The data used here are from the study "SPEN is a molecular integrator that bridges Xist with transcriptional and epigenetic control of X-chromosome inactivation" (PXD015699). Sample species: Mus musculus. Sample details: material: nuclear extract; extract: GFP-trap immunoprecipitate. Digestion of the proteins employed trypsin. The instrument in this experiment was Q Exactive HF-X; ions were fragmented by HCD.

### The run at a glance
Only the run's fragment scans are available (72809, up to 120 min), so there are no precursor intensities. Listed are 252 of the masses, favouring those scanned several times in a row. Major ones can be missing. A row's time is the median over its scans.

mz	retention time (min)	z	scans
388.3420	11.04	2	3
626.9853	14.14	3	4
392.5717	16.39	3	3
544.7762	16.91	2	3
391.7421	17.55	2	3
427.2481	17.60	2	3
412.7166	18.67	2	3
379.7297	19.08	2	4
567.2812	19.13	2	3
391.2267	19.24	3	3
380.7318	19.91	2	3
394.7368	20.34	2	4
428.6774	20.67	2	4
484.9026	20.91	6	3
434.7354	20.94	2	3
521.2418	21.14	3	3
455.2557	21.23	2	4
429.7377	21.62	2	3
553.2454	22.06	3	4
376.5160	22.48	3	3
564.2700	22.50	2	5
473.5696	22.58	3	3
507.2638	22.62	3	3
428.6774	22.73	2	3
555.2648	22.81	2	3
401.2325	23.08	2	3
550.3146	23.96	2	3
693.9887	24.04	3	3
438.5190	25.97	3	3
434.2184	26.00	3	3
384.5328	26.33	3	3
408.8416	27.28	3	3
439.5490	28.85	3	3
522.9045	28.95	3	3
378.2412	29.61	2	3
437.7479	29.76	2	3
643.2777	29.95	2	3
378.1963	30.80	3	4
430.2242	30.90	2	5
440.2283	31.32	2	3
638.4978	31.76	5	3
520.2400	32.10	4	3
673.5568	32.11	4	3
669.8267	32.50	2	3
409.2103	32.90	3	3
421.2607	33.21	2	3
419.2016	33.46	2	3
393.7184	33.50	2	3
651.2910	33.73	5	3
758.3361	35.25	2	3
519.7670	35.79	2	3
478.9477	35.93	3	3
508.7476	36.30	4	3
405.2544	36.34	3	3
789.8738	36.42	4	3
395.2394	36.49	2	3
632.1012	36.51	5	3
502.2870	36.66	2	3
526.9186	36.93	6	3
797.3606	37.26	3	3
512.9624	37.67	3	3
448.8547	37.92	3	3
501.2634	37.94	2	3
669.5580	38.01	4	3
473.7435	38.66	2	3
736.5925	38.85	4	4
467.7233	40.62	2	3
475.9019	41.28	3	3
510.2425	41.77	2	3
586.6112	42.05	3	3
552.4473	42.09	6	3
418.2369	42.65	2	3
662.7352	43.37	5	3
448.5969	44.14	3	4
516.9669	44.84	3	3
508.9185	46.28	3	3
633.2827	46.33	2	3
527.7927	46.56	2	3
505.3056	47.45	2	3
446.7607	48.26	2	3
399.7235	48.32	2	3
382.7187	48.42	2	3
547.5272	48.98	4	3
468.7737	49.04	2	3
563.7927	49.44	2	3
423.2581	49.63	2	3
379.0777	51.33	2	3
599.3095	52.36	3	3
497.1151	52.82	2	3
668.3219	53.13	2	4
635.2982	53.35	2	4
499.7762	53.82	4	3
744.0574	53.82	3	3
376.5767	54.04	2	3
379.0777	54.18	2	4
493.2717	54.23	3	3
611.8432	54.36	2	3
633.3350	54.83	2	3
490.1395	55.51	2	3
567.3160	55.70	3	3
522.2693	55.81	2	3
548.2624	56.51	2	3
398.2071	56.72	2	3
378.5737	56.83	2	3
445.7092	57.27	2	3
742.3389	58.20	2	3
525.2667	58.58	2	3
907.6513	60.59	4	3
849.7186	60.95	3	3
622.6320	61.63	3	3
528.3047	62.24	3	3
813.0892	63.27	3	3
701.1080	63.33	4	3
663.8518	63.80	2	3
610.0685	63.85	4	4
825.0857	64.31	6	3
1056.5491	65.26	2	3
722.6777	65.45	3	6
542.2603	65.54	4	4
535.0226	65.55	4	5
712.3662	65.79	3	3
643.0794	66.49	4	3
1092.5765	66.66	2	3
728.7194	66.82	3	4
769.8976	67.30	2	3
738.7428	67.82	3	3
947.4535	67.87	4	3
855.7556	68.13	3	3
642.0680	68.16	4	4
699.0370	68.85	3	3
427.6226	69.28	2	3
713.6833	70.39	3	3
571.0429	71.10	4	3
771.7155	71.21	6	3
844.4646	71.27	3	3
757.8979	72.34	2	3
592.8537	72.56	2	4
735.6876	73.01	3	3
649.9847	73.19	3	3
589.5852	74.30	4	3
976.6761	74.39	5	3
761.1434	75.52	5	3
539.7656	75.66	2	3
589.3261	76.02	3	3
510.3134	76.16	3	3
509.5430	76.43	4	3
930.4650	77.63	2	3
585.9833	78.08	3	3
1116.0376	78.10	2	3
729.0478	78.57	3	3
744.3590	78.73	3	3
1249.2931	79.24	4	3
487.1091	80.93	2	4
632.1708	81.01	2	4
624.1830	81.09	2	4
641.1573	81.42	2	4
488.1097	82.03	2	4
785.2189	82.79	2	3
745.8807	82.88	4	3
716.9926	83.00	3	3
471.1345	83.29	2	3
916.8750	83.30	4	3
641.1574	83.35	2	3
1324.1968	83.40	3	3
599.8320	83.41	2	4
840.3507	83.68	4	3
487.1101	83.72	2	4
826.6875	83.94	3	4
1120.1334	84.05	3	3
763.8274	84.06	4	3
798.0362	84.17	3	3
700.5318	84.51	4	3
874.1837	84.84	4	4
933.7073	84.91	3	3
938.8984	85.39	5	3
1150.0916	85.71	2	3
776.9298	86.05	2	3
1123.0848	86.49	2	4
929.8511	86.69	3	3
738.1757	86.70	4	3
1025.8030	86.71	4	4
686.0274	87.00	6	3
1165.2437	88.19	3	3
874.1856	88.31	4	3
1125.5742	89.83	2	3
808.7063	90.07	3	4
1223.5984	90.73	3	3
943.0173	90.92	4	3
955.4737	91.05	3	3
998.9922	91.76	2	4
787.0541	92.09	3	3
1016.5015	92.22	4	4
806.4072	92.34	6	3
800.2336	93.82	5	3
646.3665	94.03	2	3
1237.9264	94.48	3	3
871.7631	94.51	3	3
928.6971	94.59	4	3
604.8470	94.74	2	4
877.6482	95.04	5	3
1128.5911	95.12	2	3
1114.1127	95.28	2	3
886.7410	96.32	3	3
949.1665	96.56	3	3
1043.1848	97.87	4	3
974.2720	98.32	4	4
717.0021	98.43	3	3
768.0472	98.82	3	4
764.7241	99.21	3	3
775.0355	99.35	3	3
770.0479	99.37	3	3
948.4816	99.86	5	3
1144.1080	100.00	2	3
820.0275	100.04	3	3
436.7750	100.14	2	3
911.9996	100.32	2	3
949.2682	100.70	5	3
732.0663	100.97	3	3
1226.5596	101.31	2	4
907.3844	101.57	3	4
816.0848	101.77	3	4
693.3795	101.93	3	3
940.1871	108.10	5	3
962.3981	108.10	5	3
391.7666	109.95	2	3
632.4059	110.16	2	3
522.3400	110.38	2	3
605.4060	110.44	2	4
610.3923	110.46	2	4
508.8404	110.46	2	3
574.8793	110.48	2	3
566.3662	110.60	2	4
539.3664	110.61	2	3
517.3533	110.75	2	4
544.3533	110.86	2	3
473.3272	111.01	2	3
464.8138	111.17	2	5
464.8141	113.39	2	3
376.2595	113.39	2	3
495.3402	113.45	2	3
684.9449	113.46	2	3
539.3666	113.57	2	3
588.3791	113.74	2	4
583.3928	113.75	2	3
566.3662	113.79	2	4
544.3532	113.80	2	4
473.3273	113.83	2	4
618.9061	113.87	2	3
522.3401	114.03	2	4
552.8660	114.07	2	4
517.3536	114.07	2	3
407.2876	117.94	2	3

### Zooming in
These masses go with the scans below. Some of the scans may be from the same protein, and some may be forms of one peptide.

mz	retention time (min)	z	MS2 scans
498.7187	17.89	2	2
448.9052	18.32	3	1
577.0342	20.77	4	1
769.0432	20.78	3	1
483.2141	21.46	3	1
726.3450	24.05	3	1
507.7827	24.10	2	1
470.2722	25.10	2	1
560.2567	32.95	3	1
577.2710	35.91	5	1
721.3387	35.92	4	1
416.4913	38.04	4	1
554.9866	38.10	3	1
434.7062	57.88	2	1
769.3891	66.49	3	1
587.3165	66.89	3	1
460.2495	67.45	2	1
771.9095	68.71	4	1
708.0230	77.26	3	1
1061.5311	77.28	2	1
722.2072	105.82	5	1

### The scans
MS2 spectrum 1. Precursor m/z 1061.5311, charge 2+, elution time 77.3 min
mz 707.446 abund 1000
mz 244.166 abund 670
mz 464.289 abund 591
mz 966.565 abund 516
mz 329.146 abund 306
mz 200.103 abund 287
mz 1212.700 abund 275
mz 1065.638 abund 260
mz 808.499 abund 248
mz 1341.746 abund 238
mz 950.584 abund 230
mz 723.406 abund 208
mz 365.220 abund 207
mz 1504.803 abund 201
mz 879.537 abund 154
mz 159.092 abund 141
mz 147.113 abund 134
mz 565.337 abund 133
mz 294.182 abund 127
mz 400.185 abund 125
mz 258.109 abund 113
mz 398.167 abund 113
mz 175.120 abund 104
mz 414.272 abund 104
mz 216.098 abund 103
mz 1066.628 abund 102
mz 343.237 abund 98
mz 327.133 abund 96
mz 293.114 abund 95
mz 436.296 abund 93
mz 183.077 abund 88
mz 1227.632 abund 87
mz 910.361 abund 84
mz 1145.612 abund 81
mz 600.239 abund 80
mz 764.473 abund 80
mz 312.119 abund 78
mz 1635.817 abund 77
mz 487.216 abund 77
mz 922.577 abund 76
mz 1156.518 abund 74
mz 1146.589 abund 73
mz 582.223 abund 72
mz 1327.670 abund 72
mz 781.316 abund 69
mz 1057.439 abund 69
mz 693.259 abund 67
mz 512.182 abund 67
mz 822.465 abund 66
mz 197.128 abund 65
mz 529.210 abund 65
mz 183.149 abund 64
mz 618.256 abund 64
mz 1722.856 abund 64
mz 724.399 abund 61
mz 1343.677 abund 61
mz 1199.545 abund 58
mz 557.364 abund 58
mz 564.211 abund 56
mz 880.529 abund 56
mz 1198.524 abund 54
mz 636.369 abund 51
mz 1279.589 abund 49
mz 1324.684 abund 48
Top candidate: AQEASMYEFVSATPPVAVPK, 0.99
Source protein: BRCA1-associated RING domain protein 1 (Bard1, O70445)
Peak identities: 147.113 is y1, 244.166 is y2, 343.237 is y3, 414.272 is y4, 707.446 is y7, 808.499 is y8, 879.537 is y9, 966.565 is y10, 1065.638 is y11, 1212.700 is y12, 1341.746 is y13, 1504.803 is y14, 1722.856 is y16, 200.103 is b2, 329.146 is b3, 400.185 is b4, 487.216 is b5, 618.256 is b6, 781.316 is b7, 910.361 is b8, 1057.439 is b9, 183.077 is b2-NH3, 312.119 is b3-NH3, 600.239 is b6-H2O, 197.128 is internal PV, 258.109 is internal QE, 293.114 is internal YE, 294.182 is internal PPV, 365.220 is internal PPVA, 464.289 is internal PPVAV

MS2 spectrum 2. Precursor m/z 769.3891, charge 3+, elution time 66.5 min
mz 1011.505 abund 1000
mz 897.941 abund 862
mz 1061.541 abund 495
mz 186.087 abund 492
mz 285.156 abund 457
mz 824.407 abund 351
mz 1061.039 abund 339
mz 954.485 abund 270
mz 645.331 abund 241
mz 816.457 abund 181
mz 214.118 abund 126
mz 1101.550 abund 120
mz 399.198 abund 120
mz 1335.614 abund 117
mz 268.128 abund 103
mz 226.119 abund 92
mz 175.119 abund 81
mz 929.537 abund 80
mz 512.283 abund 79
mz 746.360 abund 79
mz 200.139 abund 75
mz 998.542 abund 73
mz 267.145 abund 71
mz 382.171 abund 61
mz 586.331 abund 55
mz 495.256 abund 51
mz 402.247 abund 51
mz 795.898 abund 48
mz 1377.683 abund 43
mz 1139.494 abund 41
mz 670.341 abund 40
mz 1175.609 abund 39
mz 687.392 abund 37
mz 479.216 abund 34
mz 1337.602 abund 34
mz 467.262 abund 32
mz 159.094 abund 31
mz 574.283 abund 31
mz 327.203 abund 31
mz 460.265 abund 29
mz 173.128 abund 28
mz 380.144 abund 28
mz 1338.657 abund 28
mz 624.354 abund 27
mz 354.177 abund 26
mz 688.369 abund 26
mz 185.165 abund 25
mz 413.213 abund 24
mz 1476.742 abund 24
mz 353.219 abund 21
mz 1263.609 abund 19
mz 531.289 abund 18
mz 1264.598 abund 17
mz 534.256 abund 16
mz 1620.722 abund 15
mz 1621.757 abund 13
Top candidate: NAVNIFGVRPVDYTDNENIR, 0.99
Source protein: BRCA1-associated RING domain protein 1 (Bard1, O70445)
Peak identities: 175.119 is y1, 402.247 is y3, 531.289 is y4, 645.331 is y5, 1139.494 is y9, 1335.614 is y11, 746.360 is y12++, 795.898 is y13++, 824.407 is y14++, 897.941 is y15++, 954.485 is y16++, 1011.505 is y17++, 1061.039 is y18++, 186.087 is b2, 285.156 is b3, 399.198 is b4, 512.283 is b5, 267.145 is b3-H2O, 268.128 is b3-NH3, 382.171 is b4-NH3, 495.256 is b5-NH3, 214.118 is internal VN, 327.203 is internal VNI, 380.144 is internal DYT, 460.265 is internal FGVR, 1061.541 is y18++ 13C
Likely also present: VTYDMIGGLNSQLK/2 at m/z 769.90, with 479.216 is b4, 816.457 is y8, 929.537 is y9, 1175.609 is y11

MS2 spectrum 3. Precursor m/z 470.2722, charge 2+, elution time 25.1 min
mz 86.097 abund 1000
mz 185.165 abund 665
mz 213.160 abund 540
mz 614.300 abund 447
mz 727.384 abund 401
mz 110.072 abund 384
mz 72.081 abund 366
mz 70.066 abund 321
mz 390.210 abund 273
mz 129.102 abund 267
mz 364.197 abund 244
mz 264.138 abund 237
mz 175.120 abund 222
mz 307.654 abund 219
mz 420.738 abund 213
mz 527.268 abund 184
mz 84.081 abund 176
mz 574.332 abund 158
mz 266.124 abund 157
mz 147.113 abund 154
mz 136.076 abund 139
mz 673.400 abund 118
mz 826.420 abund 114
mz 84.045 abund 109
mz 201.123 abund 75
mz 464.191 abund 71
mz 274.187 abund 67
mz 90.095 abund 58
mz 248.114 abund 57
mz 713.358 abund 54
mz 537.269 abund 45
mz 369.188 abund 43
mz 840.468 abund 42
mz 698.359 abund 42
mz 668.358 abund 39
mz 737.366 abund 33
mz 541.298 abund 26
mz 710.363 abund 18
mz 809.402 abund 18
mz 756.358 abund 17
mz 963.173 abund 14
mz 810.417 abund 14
Top candidate: VLLSHGASR, 0.99
Source protein: BRCA1-associated RING domain protein 1 (Bard1, O70445)
Peak identities: 175.120 is y1, 390.210 is y4, 527.268 is y5, 264.138 is y5++, 614.300 is y6, 307.654 is y6++, 727.384 is y7, 364.197 is y7++, 840.468 is y8, 420.738 is y8++, 213.160 is b2, 710.363 is y7-NH3, 185.165 is a2, 201.123 is internal LS, 266.124 is internal HGA, 72.081 is Imm-V, 86.097 is Imm-L/I, 110.072 is Imm-H

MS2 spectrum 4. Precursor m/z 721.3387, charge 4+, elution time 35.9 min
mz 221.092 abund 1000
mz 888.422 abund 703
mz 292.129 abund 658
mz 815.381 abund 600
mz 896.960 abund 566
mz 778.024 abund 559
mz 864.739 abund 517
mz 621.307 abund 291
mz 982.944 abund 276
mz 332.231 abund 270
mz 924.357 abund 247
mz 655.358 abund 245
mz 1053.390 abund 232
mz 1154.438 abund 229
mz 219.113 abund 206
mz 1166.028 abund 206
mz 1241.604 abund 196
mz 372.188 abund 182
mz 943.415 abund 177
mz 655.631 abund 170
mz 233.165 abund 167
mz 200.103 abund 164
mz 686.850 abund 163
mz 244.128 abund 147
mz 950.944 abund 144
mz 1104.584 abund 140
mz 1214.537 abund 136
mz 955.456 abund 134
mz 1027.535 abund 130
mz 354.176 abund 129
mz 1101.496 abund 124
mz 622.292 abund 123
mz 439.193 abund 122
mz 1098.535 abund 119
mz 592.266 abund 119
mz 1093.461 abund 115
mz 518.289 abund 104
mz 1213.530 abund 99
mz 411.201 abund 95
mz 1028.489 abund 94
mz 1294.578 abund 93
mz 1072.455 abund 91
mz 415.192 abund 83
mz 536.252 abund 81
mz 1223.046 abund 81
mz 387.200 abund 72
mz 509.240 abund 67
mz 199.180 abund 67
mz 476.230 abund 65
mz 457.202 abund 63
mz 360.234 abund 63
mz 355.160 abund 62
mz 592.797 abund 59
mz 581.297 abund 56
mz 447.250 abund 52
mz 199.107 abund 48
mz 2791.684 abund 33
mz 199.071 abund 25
Top candidate: GYAFIEYEHERDMHSAYKHADGKK, 0.99
Source protein: U1 small nuclear ribonucleoprotein 70 kDa (Snrnp70, Q62376)
Peak identities: 332.231 is y3, 447.250 is y4, 518.289 is y5, 655.358 is y6, 1104.584 is y10, 686.850 is y12++, 955.456 is y16++, 1101.496 is y18++, 1166.028 is y19++, 815.381 is y20+++, 221.092 is b2, 292.129 is b3, 439.193 is b4, 411.201 is a4, 372.188 is internal ADGK

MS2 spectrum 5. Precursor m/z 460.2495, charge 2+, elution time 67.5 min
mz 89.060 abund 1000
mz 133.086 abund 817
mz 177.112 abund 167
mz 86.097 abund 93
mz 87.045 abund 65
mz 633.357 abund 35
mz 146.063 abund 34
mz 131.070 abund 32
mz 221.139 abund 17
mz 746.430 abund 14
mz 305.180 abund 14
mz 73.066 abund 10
Top candidate: [Acetyl]-MLSQIASK, 0.90
Source protein: Zinc finger protein 740 (Znf740, Q6NZQ6)
Peak identities: 305.180 is y3, 633.357 is y6, 746.430 is y7, 146.063 is a1, 86.097 is Imm-L/I

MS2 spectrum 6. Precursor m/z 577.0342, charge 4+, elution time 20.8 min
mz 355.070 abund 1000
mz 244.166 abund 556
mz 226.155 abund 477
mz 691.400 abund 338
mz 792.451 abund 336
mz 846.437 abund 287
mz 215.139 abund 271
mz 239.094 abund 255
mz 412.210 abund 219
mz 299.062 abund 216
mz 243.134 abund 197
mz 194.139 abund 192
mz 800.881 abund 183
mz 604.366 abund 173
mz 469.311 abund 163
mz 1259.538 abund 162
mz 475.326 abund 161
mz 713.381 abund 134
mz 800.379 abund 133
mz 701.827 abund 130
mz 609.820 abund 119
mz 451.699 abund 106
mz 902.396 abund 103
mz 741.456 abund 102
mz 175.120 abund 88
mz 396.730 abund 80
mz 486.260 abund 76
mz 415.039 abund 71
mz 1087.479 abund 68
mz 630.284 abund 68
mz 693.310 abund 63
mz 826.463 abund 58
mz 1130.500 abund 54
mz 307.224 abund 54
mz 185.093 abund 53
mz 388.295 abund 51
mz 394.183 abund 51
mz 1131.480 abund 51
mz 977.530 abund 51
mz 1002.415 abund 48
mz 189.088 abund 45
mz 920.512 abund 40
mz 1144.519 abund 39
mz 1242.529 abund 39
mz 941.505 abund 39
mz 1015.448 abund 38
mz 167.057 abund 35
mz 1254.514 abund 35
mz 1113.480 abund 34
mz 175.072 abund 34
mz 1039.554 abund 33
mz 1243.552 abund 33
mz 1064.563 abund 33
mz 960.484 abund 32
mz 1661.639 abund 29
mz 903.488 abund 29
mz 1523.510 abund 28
Top candidate: IEKDEKNDDGPSGQTSESLKK, 0.99
Source protein: SAFB-like transcription modulator (Sltm, Q8CH25)
Peak identities: 388.295 is y3, 475.326 is y4, 604.366 is y5, 691.400 is y6, 792.451 is y7, 396.730 is y7++, 920.512 is y8, 977.530 is y9, 1064.563 is y10, 609.820 is y12++, 243.134 is b2, 486.260 is b4, 1087.479 is b9, 1144.519 is b10, 693.310 is b13++, 903.488 is y8-NH3, 215.139 is a2

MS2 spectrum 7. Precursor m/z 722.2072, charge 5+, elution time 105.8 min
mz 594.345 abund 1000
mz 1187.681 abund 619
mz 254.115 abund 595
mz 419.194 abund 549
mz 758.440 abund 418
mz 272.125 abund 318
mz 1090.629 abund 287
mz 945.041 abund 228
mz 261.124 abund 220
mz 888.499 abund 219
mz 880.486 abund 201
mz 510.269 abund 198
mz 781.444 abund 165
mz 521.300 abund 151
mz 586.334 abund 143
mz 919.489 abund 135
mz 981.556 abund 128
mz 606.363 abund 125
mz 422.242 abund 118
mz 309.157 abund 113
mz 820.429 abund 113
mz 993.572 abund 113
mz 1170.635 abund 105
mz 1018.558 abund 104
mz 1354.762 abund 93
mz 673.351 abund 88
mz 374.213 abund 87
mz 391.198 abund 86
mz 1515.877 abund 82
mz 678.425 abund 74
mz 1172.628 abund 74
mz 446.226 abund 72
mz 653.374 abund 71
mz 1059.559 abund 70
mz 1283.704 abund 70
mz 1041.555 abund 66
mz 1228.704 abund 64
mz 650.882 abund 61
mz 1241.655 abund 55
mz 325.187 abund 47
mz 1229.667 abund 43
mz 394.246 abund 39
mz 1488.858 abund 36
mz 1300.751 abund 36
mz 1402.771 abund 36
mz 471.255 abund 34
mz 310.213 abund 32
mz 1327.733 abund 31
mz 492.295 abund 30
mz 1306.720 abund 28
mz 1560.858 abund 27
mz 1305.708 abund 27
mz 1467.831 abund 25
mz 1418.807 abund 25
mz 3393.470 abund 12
Top candidate: [Acetyl]-TQFLPPNLLALFAPRDPIPYLPPLEKLPHEK, 0.90
Source protein: U1 small nuclear ribonucleoprotein 70 kDa (Snrnp70, Q62376)
Peak identities: 510.269 is y4, 880.486 is y7, 993.572 is y8, 1090.629 is y9, 1187.681 is y10, 594.345 is y10++, 1300.751 is y11, 650.882 is y11++, 1560.858 is y13, 272.125 is b2, 419.194 is b3, 1170.635 is y10-NH3, 254.115 is b2-H2O, 391.198 is a3, 261.124 is internal PY, 309.157 is internal PPN, 325.187 is internal PNL, 422.242 is internal LPPN, 606.363 is internal PPNLLA

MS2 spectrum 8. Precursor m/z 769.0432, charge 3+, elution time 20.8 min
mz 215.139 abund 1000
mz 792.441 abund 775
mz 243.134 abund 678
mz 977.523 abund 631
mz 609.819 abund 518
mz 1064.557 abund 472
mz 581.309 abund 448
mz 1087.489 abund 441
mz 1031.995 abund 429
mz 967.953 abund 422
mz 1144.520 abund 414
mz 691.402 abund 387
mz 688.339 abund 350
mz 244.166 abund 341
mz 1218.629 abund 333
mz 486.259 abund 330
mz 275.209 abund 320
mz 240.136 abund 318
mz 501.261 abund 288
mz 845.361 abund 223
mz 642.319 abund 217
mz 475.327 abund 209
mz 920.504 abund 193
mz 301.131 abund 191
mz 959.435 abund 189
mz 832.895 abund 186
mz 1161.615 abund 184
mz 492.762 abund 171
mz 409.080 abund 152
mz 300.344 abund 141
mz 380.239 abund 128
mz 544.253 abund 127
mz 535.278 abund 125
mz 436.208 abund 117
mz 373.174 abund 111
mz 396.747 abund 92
The same neutral mass as scan 6, at another charge and at about the same time. Recurring here: that scan's b10, y4, y6, y7, y8, y9, y10 and y12++.
Top candidate: IEKDEKNDDGPSGQTSESLKK, 0.99
Source protein: SAFB-like transcription modulator (Sltm, Q8CH25)
Peak identities: 275.209 is y2, 475.327 is y4, 691.402 is y6, 792.441 is y7, 920.504 is y8, 977.523 is y9, 1064.557 is y10, 1161.615 is y11, 581.309 is y11++, 1218.629 is y12, 609.819 is y12++, 967.953 is y18++, 1031.995 is y19++, 688.339 is y19+++, 243.134 is b2, 486.259 is b4, 1087.489 is b9, 544.253 is b9++, 1144.520 is b10, 959.435 is b18++, 215.139 is a2, 373.174 is internal EKD

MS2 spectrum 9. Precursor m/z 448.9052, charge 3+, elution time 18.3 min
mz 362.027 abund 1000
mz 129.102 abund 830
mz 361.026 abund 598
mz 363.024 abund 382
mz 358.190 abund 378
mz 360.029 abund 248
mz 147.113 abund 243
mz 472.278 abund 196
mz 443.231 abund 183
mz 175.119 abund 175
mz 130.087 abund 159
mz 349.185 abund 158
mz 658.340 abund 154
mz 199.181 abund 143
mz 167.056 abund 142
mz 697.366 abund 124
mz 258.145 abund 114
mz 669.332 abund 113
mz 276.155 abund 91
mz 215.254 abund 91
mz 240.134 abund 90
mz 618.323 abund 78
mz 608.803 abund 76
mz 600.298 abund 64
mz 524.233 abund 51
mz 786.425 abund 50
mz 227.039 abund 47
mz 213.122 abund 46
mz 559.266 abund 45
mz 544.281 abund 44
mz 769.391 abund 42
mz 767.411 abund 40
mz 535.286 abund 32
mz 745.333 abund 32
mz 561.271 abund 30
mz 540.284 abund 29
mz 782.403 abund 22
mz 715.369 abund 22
Top candidate: KEDSVKGEPVEK, 0.99
Source protein: SAFB-like transcription modulator (Sltm, Q8CH25)
Peak identities: 147.113 is y1, 276.155 is y2, 472.278 is y4, 658.340 is y6, 786.425 is y7, 544.281 is y10++, 608.803 is y11++, 258.145 is b2, 559.266 is b5, 535.286 is b10++, 129.102 is y1-H2O, 130.087 is y1-NH3, 358.190 is y3-NH3, 600.298 is y11-NH3++, 240.134 is b2-H2O, 443.231 is p-NH3+++

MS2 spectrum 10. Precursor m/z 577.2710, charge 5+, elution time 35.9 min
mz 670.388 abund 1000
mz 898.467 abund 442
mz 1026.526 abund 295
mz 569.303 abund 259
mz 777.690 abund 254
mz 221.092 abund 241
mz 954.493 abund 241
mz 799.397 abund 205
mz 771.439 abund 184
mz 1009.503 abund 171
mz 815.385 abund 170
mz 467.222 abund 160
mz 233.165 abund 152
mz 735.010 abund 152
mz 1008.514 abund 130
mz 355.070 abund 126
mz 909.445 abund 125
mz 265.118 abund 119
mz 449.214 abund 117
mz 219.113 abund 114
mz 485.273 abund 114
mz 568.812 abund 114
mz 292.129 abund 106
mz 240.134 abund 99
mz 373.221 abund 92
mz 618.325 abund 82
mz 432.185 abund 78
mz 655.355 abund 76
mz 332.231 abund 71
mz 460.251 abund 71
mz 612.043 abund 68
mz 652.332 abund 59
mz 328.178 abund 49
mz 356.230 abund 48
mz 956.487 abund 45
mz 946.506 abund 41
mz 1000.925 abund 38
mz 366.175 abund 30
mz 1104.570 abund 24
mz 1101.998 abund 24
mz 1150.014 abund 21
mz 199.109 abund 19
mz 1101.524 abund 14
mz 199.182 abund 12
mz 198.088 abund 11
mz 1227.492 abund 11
Same neutral mass as scan 4, in a different charge state and at about the same time. Shared peaks include scan 4's b2, b3, y3, y6, y10 and y20+++.
Top candidate: GYAFIEYEHERDMHSAYKHADGKK, 0.90
Source protein: U1 small nuclear ribonucleoprotein 70 kDa (Snrnp70, Q62376)
Peak identities: 332.231 is y3, 655.355 is y6, 328.178 is y6++, 946.506 is y8, 1104.570 is y10, 1101.524 is y18++, 777.690 is y19+++, 815.385 is y20+++, 221.092 is b2, 292.129 is b3
Likely also present: KQVFDQYVK/2 at m/z 577.81, with 356.230 is b3, 618.325 is b5, 652.332 is y5, 799.397 is y6, 898.467 is y7, 909.445 is b7, 1008.514 is b8, 1026.526 is y8

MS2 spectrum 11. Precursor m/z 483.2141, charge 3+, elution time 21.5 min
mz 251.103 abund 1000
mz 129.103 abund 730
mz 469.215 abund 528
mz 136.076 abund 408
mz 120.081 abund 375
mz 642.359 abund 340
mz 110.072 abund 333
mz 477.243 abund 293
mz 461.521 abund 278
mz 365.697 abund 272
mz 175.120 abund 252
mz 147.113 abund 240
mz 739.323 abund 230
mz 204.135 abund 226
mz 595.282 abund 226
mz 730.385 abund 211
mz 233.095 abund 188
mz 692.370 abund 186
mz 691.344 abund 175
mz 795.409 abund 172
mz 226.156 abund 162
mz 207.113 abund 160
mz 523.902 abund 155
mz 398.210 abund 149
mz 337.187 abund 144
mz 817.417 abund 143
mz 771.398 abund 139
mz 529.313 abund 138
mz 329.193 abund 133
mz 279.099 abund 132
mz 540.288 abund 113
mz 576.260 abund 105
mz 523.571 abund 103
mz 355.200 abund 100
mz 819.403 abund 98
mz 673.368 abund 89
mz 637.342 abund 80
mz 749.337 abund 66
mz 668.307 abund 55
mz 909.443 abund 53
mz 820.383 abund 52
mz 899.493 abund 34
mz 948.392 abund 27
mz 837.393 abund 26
Top candidate: DYEMNPNHKDGK, 0.90
Source protein: SAFB-like transcription modulator (Sltm, Q8CH25)
Peak identities: 147.113 is y1, 204.135 is y2, 795.409 is y7, 398.210 is y7++, 279.099 is b2, 129.103 is y1-H2O, 251.103 is a2, 110.072 is Imm-H, 136.076 is Imm-Y

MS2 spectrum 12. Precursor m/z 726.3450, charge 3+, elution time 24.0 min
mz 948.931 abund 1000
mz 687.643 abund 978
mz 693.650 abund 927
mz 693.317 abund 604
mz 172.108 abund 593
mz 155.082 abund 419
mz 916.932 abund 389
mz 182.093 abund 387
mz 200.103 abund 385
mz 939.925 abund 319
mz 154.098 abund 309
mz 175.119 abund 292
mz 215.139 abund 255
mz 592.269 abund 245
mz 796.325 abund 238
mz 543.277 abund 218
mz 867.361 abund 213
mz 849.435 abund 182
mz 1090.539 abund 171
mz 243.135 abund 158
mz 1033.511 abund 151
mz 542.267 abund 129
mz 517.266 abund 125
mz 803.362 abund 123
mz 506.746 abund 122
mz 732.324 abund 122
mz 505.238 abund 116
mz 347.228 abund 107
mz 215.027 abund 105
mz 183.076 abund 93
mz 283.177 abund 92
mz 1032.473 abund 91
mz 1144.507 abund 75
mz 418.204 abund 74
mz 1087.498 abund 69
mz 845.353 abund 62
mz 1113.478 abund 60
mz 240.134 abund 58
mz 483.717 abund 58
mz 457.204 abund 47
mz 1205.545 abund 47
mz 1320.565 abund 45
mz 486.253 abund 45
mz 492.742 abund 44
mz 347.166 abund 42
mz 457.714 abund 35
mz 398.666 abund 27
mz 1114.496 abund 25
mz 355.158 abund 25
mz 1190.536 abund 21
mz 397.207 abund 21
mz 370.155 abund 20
Relative to scan 6, the neutral mass is about 128.09 Da lighter. Recurring here: scan 6's b2, b4, b9, b10 and b13++. Shifted by that mass: scan 6's y4 to 347.228 (y3 here), y9 to 849.435 (y8 here).
Top candidate: IEKDEKNDDGPSGQTSESLK, 0.99
Source protein: SAFB-like transcription modulator (Sltm, Q8CH25)
Peak identities: 347.228 is y3, 849.435 is y8, 1033.511 is y10, 517.266 is y10++, 1090.539 is y11, 1205.545 is y12, 1320.565 is y13, 1032.473 is y19++, 243.135 is b2, 486.253 is b4, 1087.498 is b9, 1144.507 is b10, 693.317 is b13++, 215.139 is a2

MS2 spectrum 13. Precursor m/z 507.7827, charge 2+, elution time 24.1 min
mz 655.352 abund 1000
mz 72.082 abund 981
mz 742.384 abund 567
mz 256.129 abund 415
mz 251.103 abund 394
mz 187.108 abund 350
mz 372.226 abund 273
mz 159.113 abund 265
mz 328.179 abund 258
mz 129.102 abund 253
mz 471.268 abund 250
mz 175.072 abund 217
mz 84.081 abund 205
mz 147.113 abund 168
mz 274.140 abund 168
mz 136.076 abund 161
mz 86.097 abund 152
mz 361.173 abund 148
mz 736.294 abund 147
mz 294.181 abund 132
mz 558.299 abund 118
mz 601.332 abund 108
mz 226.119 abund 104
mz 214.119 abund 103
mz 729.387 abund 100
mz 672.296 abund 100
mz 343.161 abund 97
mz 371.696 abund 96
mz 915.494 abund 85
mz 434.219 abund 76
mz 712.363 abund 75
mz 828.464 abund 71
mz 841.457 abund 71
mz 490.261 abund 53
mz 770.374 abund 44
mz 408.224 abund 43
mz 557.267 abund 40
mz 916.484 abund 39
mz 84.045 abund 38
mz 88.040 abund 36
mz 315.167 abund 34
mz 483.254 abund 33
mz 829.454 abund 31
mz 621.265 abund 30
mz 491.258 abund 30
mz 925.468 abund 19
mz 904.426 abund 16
Top candidate: VSVQTQPQK, 0.99
Source protein: BRCA1-associated RING domain protein 1 (Bard1, O70445)
Peak identities: 147.113 is y1, 372.226 is y3, 601.332 is y5, 729.387 is y6, 828.464 is y7, 915.494 is y8, 187.108 is b2, 129.102 is y1-H2O, 483.254 is y4-NH3, 712.363 is y6-NH3, 159.113 is a2, 315.167 is internal SVQ, 72.082 is Imm-V, 84.045 is Imm-Q-NH3, 84.081 is Imm-K-NH3
Likely also present: SSVSPSPAAGR/2 at m/z 508.26, with 175.072 is b2, 274.140 is b3, 361.173 is b4, 471.268 is y5, 558.299 is y6, 655.352 is y7, 742.384 is y8, 841.457 is y9

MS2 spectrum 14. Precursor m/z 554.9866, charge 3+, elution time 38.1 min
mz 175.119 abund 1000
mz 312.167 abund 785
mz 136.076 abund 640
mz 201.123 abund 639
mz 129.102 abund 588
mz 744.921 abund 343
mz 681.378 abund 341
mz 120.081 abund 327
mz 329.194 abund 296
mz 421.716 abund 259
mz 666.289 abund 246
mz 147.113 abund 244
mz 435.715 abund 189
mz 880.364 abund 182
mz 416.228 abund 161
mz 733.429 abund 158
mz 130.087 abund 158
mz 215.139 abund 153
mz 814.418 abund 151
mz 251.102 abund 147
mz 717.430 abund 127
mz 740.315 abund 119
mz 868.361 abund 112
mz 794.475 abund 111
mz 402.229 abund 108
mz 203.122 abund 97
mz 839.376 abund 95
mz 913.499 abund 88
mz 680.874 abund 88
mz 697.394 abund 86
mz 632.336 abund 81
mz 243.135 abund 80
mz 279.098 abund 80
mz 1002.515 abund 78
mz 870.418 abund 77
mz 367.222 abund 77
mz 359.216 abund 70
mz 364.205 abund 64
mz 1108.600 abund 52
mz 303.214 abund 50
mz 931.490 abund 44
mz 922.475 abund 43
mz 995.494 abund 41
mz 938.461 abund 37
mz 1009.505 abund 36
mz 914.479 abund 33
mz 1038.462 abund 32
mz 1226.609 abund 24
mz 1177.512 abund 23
Top candidate: LRREFEVYGPIKR, 0.99
Source protein: U1 small nuclear ribonucleoprotein 70 kDa (Snrnp70, Q62376)
Peak identities: 175.119 is y1, 303.214 is y2, 367.222 is y6++, 416.228 is b6++, 680.874 is b11++, 744.921 is b12++, 814.418 is b6-NH3, 120.081 is Imm-F, 136.076 is Imm-Y

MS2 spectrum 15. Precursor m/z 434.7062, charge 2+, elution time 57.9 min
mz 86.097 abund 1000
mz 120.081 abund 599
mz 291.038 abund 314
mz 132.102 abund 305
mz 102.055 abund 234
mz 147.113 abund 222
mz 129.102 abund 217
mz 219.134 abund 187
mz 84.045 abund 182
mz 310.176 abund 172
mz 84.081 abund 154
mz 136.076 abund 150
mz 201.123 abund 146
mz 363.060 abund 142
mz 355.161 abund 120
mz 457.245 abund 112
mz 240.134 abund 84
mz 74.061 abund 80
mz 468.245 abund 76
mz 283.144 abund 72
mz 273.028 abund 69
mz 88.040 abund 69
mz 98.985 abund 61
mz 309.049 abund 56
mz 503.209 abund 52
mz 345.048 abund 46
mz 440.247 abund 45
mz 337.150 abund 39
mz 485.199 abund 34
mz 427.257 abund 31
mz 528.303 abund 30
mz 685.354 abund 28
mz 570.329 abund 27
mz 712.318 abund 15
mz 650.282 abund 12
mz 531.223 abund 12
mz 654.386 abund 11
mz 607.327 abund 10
Top candidate: TSEGQFSL, 0.90
Source protein: Zinc finger protein 740 (Znf740, Q6NZQ6)
Peak identities: 132.102 is y1, 219.134 is y2, 503.209 is b5, 650.282 is b6, 201.123 is y2-H2O, 485.199 is b5-H2O, 74.061 is a1, 84.045 is Imm-E-H2O, 86.097 is Imm-L/I, 102.055 is Imm-E, 120.081 is Imm-F

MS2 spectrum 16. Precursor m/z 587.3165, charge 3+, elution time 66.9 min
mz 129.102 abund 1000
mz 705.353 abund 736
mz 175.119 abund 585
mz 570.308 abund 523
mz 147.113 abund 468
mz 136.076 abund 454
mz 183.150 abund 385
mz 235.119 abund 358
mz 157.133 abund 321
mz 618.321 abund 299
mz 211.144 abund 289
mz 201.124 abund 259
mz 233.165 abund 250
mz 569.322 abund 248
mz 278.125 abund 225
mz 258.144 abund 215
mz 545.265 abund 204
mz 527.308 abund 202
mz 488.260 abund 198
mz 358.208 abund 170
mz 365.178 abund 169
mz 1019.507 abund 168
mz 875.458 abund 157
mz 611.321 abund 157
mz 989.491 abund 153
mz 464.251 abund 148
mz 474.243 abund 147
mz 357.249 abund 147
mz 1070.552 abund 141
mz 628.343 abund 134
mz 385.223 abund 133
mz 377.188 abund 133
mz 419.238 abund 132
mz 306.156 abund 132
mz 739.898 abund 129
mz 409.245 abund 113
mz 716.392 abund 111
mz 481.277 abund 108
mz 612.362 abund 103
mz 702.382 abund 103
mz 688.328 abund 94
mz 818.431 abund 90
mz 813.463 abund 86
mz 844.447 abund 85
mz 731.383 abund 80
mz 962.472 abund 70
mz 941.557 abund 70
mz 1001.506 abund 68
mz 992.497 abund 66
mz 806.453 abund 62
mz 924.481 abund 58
Top candidate: NGPLVFIGSGLSSQQQK, 0.99
Source protein: BRCA1-associated RING domain protein 1 (Bard1, O70445)
Peak identities: 147.113 is y1, 618.321 is y5, 705.353 is y6, 818.431 is y7, 875.458 is y8, 1019.507 is y10, 481.277 is b5, 628.343 is b6, 129.102 is y1-H2O, 258.144 is y2-NH3, 688.328 is y6-NH3, 1001.506 is y10-H2O, 365.178 is b4-NH3, 464.251 is b5-NH3, 611.321 is b6-NH3

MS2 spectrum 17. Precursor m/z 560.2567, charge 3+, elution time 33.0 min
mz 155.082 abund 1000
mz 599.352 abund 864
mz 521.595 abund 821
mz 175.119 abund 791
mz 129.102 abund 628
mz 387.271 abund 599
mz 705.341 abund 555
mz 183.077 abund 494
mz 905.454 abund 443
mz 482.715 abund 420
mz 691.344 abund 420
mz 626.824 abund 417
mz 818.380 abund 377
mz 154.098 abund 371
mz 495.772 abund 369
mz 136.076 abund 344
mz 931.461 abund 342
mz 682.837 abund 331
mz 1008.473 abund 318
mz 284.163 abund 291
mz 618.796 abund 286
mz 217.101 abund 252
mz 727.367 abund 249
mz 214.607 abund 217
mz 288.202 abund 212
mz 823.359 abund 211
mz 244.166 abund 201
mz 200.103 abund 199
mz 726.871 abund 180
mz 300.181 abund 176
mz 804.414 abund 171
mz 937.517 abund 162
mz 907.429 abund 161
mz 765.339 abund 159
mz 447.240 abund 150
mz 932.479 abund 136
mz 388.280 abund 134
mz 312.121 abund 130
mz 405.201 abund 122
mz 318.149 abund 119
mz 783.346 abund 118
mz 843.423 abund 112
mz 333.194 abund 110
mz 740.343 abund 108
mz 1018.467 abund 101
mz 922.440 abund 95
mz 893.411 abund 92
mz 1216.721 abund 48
Top candidate: QAENGERAGS[Phospho]PDVLR, 0.95
Source protein: Zinc finger protein 740 (Znf740, Q6NZQ6)
Peak identities: 175.119 is y1, 288.202 is y2, 387.271 is y3, 599.352 is y5, 300.181 is y5++, 823.359 is y7, 618.796 is y11++, 740.343 is y13++, 200.103 is b2, 626.824 is y12-H3PO4++, 691.344 is y13-H3PO4++, 726.871 is y14-H3PO4++, 183.077 is b2-NH3, 312.121 is b3-NH3, 727.367 is y14-H3PO4++ 13C

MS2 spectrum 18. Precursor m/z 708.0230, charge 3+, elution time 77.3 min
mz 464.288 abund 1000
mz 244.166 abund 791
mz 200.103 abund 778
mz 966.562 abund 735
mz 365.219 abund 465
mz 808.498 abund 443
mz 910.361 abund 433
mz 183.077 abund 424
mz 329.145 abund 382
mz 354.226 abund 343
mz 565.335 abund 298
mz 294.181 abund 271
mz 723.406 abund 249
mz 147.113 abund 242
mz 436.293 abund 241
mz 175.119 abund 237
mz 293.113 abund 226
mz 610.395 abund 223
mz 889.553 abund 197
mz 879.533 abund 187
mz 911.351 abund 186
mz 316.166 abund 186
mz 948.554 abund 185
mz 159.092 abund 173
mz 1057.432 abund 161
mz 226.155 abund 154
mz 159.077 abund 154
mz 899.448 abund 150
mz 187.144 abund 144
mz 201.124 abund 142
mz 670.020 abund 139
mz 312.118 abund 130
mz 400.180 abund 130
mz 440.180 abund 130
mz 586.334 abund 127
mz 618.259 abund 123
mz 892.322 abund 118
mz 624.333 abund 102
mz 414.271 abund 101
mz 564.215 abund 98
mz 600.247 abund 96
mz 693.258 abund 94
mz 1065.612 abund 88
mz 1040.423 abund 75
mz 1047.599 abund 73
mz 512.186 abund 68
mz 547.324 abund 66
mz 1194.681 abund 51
Same neutral mass as scan 1, in a different charge state and at about the same time. Recurring here: scan 1's b8, b9, y1, y2, y4, y8, y9 and y10.
Top candidate: AQEASMYEFVSATPPVAVPK, 0.99
Source protein: BRCA1-associated RING domain protein 1 (Bard1, O70445)
Peak identities: 147.113 is y1, 244.166 is y2, 414.271 is y4, 610.395 is y6, 354.226 is y7++, 808.498 is y8, 879.533 is y9, 966.562 is y10, 200.103 is b2, 329.145 is b3, 400.180 is b4, 618.259 is b6, 910.361 is b8, 1057.432 is b9, 226.155 is y2-H2O, 948.554 is y10-H2O, 1194.681 is y12-H2O, 183.077 is b2-NH3, 312.118 is b3-NH3, 600.247 is b6-H2O, 159.077 is internal AS, 293.113 is internal YE, 294.181 is internal PPV, 365.219 is internal PPVA, 440.180 is internal YEF, 464.288 is internal PPVAV

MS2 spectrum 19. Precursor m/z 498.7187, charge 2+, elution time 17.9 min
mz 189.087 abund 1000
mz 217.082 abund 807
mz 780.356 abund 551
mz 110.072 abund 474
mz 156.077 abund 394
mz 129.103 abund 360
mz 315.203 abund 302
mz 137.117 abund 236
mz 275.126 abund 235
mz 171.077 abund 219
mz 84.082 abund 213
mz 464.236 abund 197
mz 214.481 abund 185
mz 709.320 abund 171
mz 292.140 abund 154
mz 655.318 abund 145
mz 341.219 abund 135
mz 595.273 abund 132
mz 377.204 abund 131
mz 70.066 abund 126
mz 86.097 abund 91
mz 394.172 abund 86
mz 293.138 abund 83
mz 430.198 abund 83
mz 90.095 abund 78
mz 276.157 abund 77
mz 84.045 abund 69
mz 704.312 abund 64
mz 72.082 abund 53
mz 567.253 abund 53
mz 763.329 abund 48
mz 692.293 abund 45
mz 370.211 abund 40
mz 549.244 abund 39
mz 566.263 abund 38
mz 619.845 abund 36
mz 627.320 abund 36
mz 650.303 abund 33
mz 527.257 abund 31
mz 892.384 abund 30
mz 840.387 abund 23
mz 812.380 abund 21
Top candidate: SEANMSTEK, 0.99
Source protein: SAFB-like transcription modulator (Sltm, Q8CH25)
Peak identities: 276.157 is y2, 377.204 is y3, 464.236 is y4, 595.273 is y5, 709.320 is y6, 780.356 is y7, 217.082 is b2, 129.103 is y1-H2O, 692.293 is y6-NH3, 763.329 is y7-NH3, 189.087 is a2, 84.045 is Imm-E-H2O, 84.082 is Imm-K-NH3

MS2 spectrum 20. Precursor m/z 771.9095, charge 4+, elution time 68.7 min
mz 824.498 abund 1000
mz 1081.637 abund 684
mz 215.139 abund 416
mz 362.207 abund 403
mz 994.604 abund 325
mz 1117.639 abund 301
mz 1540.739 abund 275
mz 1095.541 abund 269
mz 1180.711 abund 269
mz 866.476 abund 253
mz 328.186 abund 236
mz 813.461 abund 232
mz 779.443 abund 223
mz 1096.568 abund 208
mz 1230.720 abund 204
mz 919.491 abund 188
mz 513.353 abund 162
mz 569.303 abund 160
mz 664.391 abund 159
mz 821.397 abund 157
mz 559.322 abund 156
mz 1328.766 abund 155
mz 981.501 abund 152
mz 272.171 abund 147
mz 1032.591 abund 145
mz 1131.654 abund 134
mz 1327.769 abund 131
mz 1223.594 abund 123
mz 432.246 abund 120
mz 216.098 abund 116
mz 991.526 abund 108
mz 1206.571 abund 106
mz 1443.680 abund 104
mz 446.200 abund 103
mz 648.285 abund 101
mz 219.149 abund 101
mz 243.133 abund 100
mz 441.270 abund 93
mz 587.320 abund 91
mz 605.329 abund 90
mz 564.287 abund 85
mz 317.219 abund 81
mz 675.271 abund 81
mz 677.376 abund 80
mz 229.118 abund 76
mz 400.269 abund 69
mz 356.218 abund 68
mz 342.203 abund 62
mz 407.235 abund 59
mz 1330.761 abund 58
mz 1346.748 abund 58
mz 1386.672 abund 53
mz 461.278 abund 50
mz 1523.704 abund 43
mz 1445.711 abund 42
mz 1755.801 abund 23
Top candidate: VVELLLQHNALVNTPGYQNDSPLHDAVK, 0.99
Source protein: BRCA1-associated RING domain protein 1 (Bard1, O70445)
Peak identities: 317.219 is y3, 432.246 is y4, 569.303 is y5, 779.443 is y7, 866.476 is y8, 981.501 is y9, 1095.541 is y10, 1223.594 is y11, 1386.672 is y12, 1443.680 is y13, 1540.739 is y14, 821.397 is y15++, 328.186 is b3, 441.270 is b4, 1117.639 is b10, 559.322 is b10++, 1230.720 is b11, 1206.571 is y11-NH3, 1523.704 is y14-NH3, 342.203 is internal VEL, 356.218 is internal ELL, 446.200 is internal PGYQ, 675.271 is internal PGYQND
Likely also present: TLFVSGLPVDIKPR/2 at m/z 771.46, with 215.139 is b2, 272.171 is y2, 362.207 is b3, 400.269 is y3, 461.278 is b4, 513.353 is y4, 605.329 is b6, 824.498 is y7, 994.604 is y9, 1081.637 is y10, 1180.711 is y11, 1327.769 is y12

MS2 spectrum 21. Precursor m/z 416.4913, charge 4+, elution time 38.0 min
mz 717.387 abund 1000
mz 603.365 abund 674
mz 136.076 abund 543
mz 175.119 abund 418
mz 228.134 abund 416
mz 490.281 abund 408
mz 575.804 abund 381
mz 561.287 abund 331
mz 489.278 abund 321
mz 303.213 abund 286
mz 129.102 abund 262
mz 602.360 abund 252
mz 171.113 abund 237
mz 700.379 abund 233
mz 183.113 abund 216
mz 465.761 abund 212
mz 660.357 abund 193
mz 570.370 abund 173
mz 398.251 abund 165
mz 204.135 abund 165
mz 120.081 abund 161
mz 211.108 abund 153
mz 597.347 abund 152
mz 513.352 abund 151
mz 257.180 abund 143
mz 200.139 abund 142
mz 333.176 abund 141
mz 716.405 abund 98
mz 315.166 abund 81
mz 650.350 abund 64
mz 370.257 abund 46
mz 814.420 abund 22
Top candidate: LRREFEVYGPIKR, 0.90
Source protein: U1 small nuclear ribonucleoprotein 70 kDa (Snrnp70, Q62376)
Peak identities: 175.119 is y1, 303.213 is y2, 513.352 is y4, 257.180 is y4++, 570.370 is y5, 465.761 is b7++, 575.804 is b9++, 200.139 is y3-NH3++, 716.405 is y6-NH3, 814.420 is b6-NH3, 120.081 is Imm-F, 136.076 is Imm-Y

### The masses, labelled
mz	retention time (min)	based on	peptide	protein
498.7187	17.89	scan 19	SEANMSTEK	Sltm
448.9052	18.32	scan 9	KEDSVKGEPVEK	Sltm
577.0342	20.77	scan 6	IEKDEKNDDGPSGQTSESLKK	Sltm
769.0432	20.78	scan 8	IEKDEKNDDGPSGQTSESLKK	Sltm
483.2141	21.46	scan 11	DYEMNPNHKDGK	Sltm
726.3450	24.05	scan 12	IEKDEKNDDGPSGQTSESLK	Sltm
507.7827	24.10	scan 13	VSVQTQPQK	Bard1
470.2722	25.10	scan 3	VLLSHGASR	Bard1
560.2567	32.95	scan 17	QAENGERAGS[Phospho]PDVLR	Znf740
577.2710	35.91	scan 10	GYAFIEYEHERDMHSAYKHADGKK	Snrnp70
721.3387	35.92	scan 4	GYAFIEYEHERDMHSAYKHADGKK	Snrnp70
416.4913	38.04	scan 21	LRREFEVYGPIKR	Snrnp70
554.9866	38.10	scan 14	LRREFEVYGPIKR	Snrnp70
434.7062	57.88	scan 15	TSEGQFSL	Znf740
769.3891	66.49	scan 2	NAVNIFGVRPVDYTDNENIR	Bard1
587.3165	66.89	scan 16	NGPLVFIGSGLSSQQQK	Bard1
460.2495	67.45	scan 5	[Acetyl]-MLSQIASK	Znf740
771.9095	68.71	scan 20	VVELLLQHNALVNTPGYQNDSPLHDAVK	Bard1
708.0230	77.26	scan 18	AQEASMYEFVSATPPVAVPK	Bard1
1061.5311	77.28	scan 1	AQEASMYEFVSATPPVAVPK	Bard1
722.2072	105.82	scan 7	[Acetyl]-TQFLPPNLLALFAPRDPIPYLPPLEKLPHEK	Snrnp70

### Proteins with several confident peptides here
- Scans 1, 2, 3, 13, 16, 18 and 20: 6 peptides of BRCA1-associated RING domain protein 1 (Bard1, O70445). These scans cover residues 153-161, 167-186, 464-491, 500-528 and 555-571 of its 765 residues.
- Scans 4, 7, 10, 14 and 21: 3 peptides of U1 small nuclear ribonucleoprotein 70 kDa (Snrnp70, Q62376). These scans cover residues 2-32, 119-131 and 145-168 of its 448 residues.
- Scans 5, 15 and 17: 3 peptides of Zinc finger protein 740 (Znf740, Q6NZQ6). These scans cover residues 2-24 and 173-180 of its 180 residues.
- Scans 6, 8, 9, 11, 12 and 19: 5 peptides of SAFB-like transcription modulator (Sltm, Q8CH25). These scans cover residues 296-319, 521-541 and 882-890 of its 1031 residues.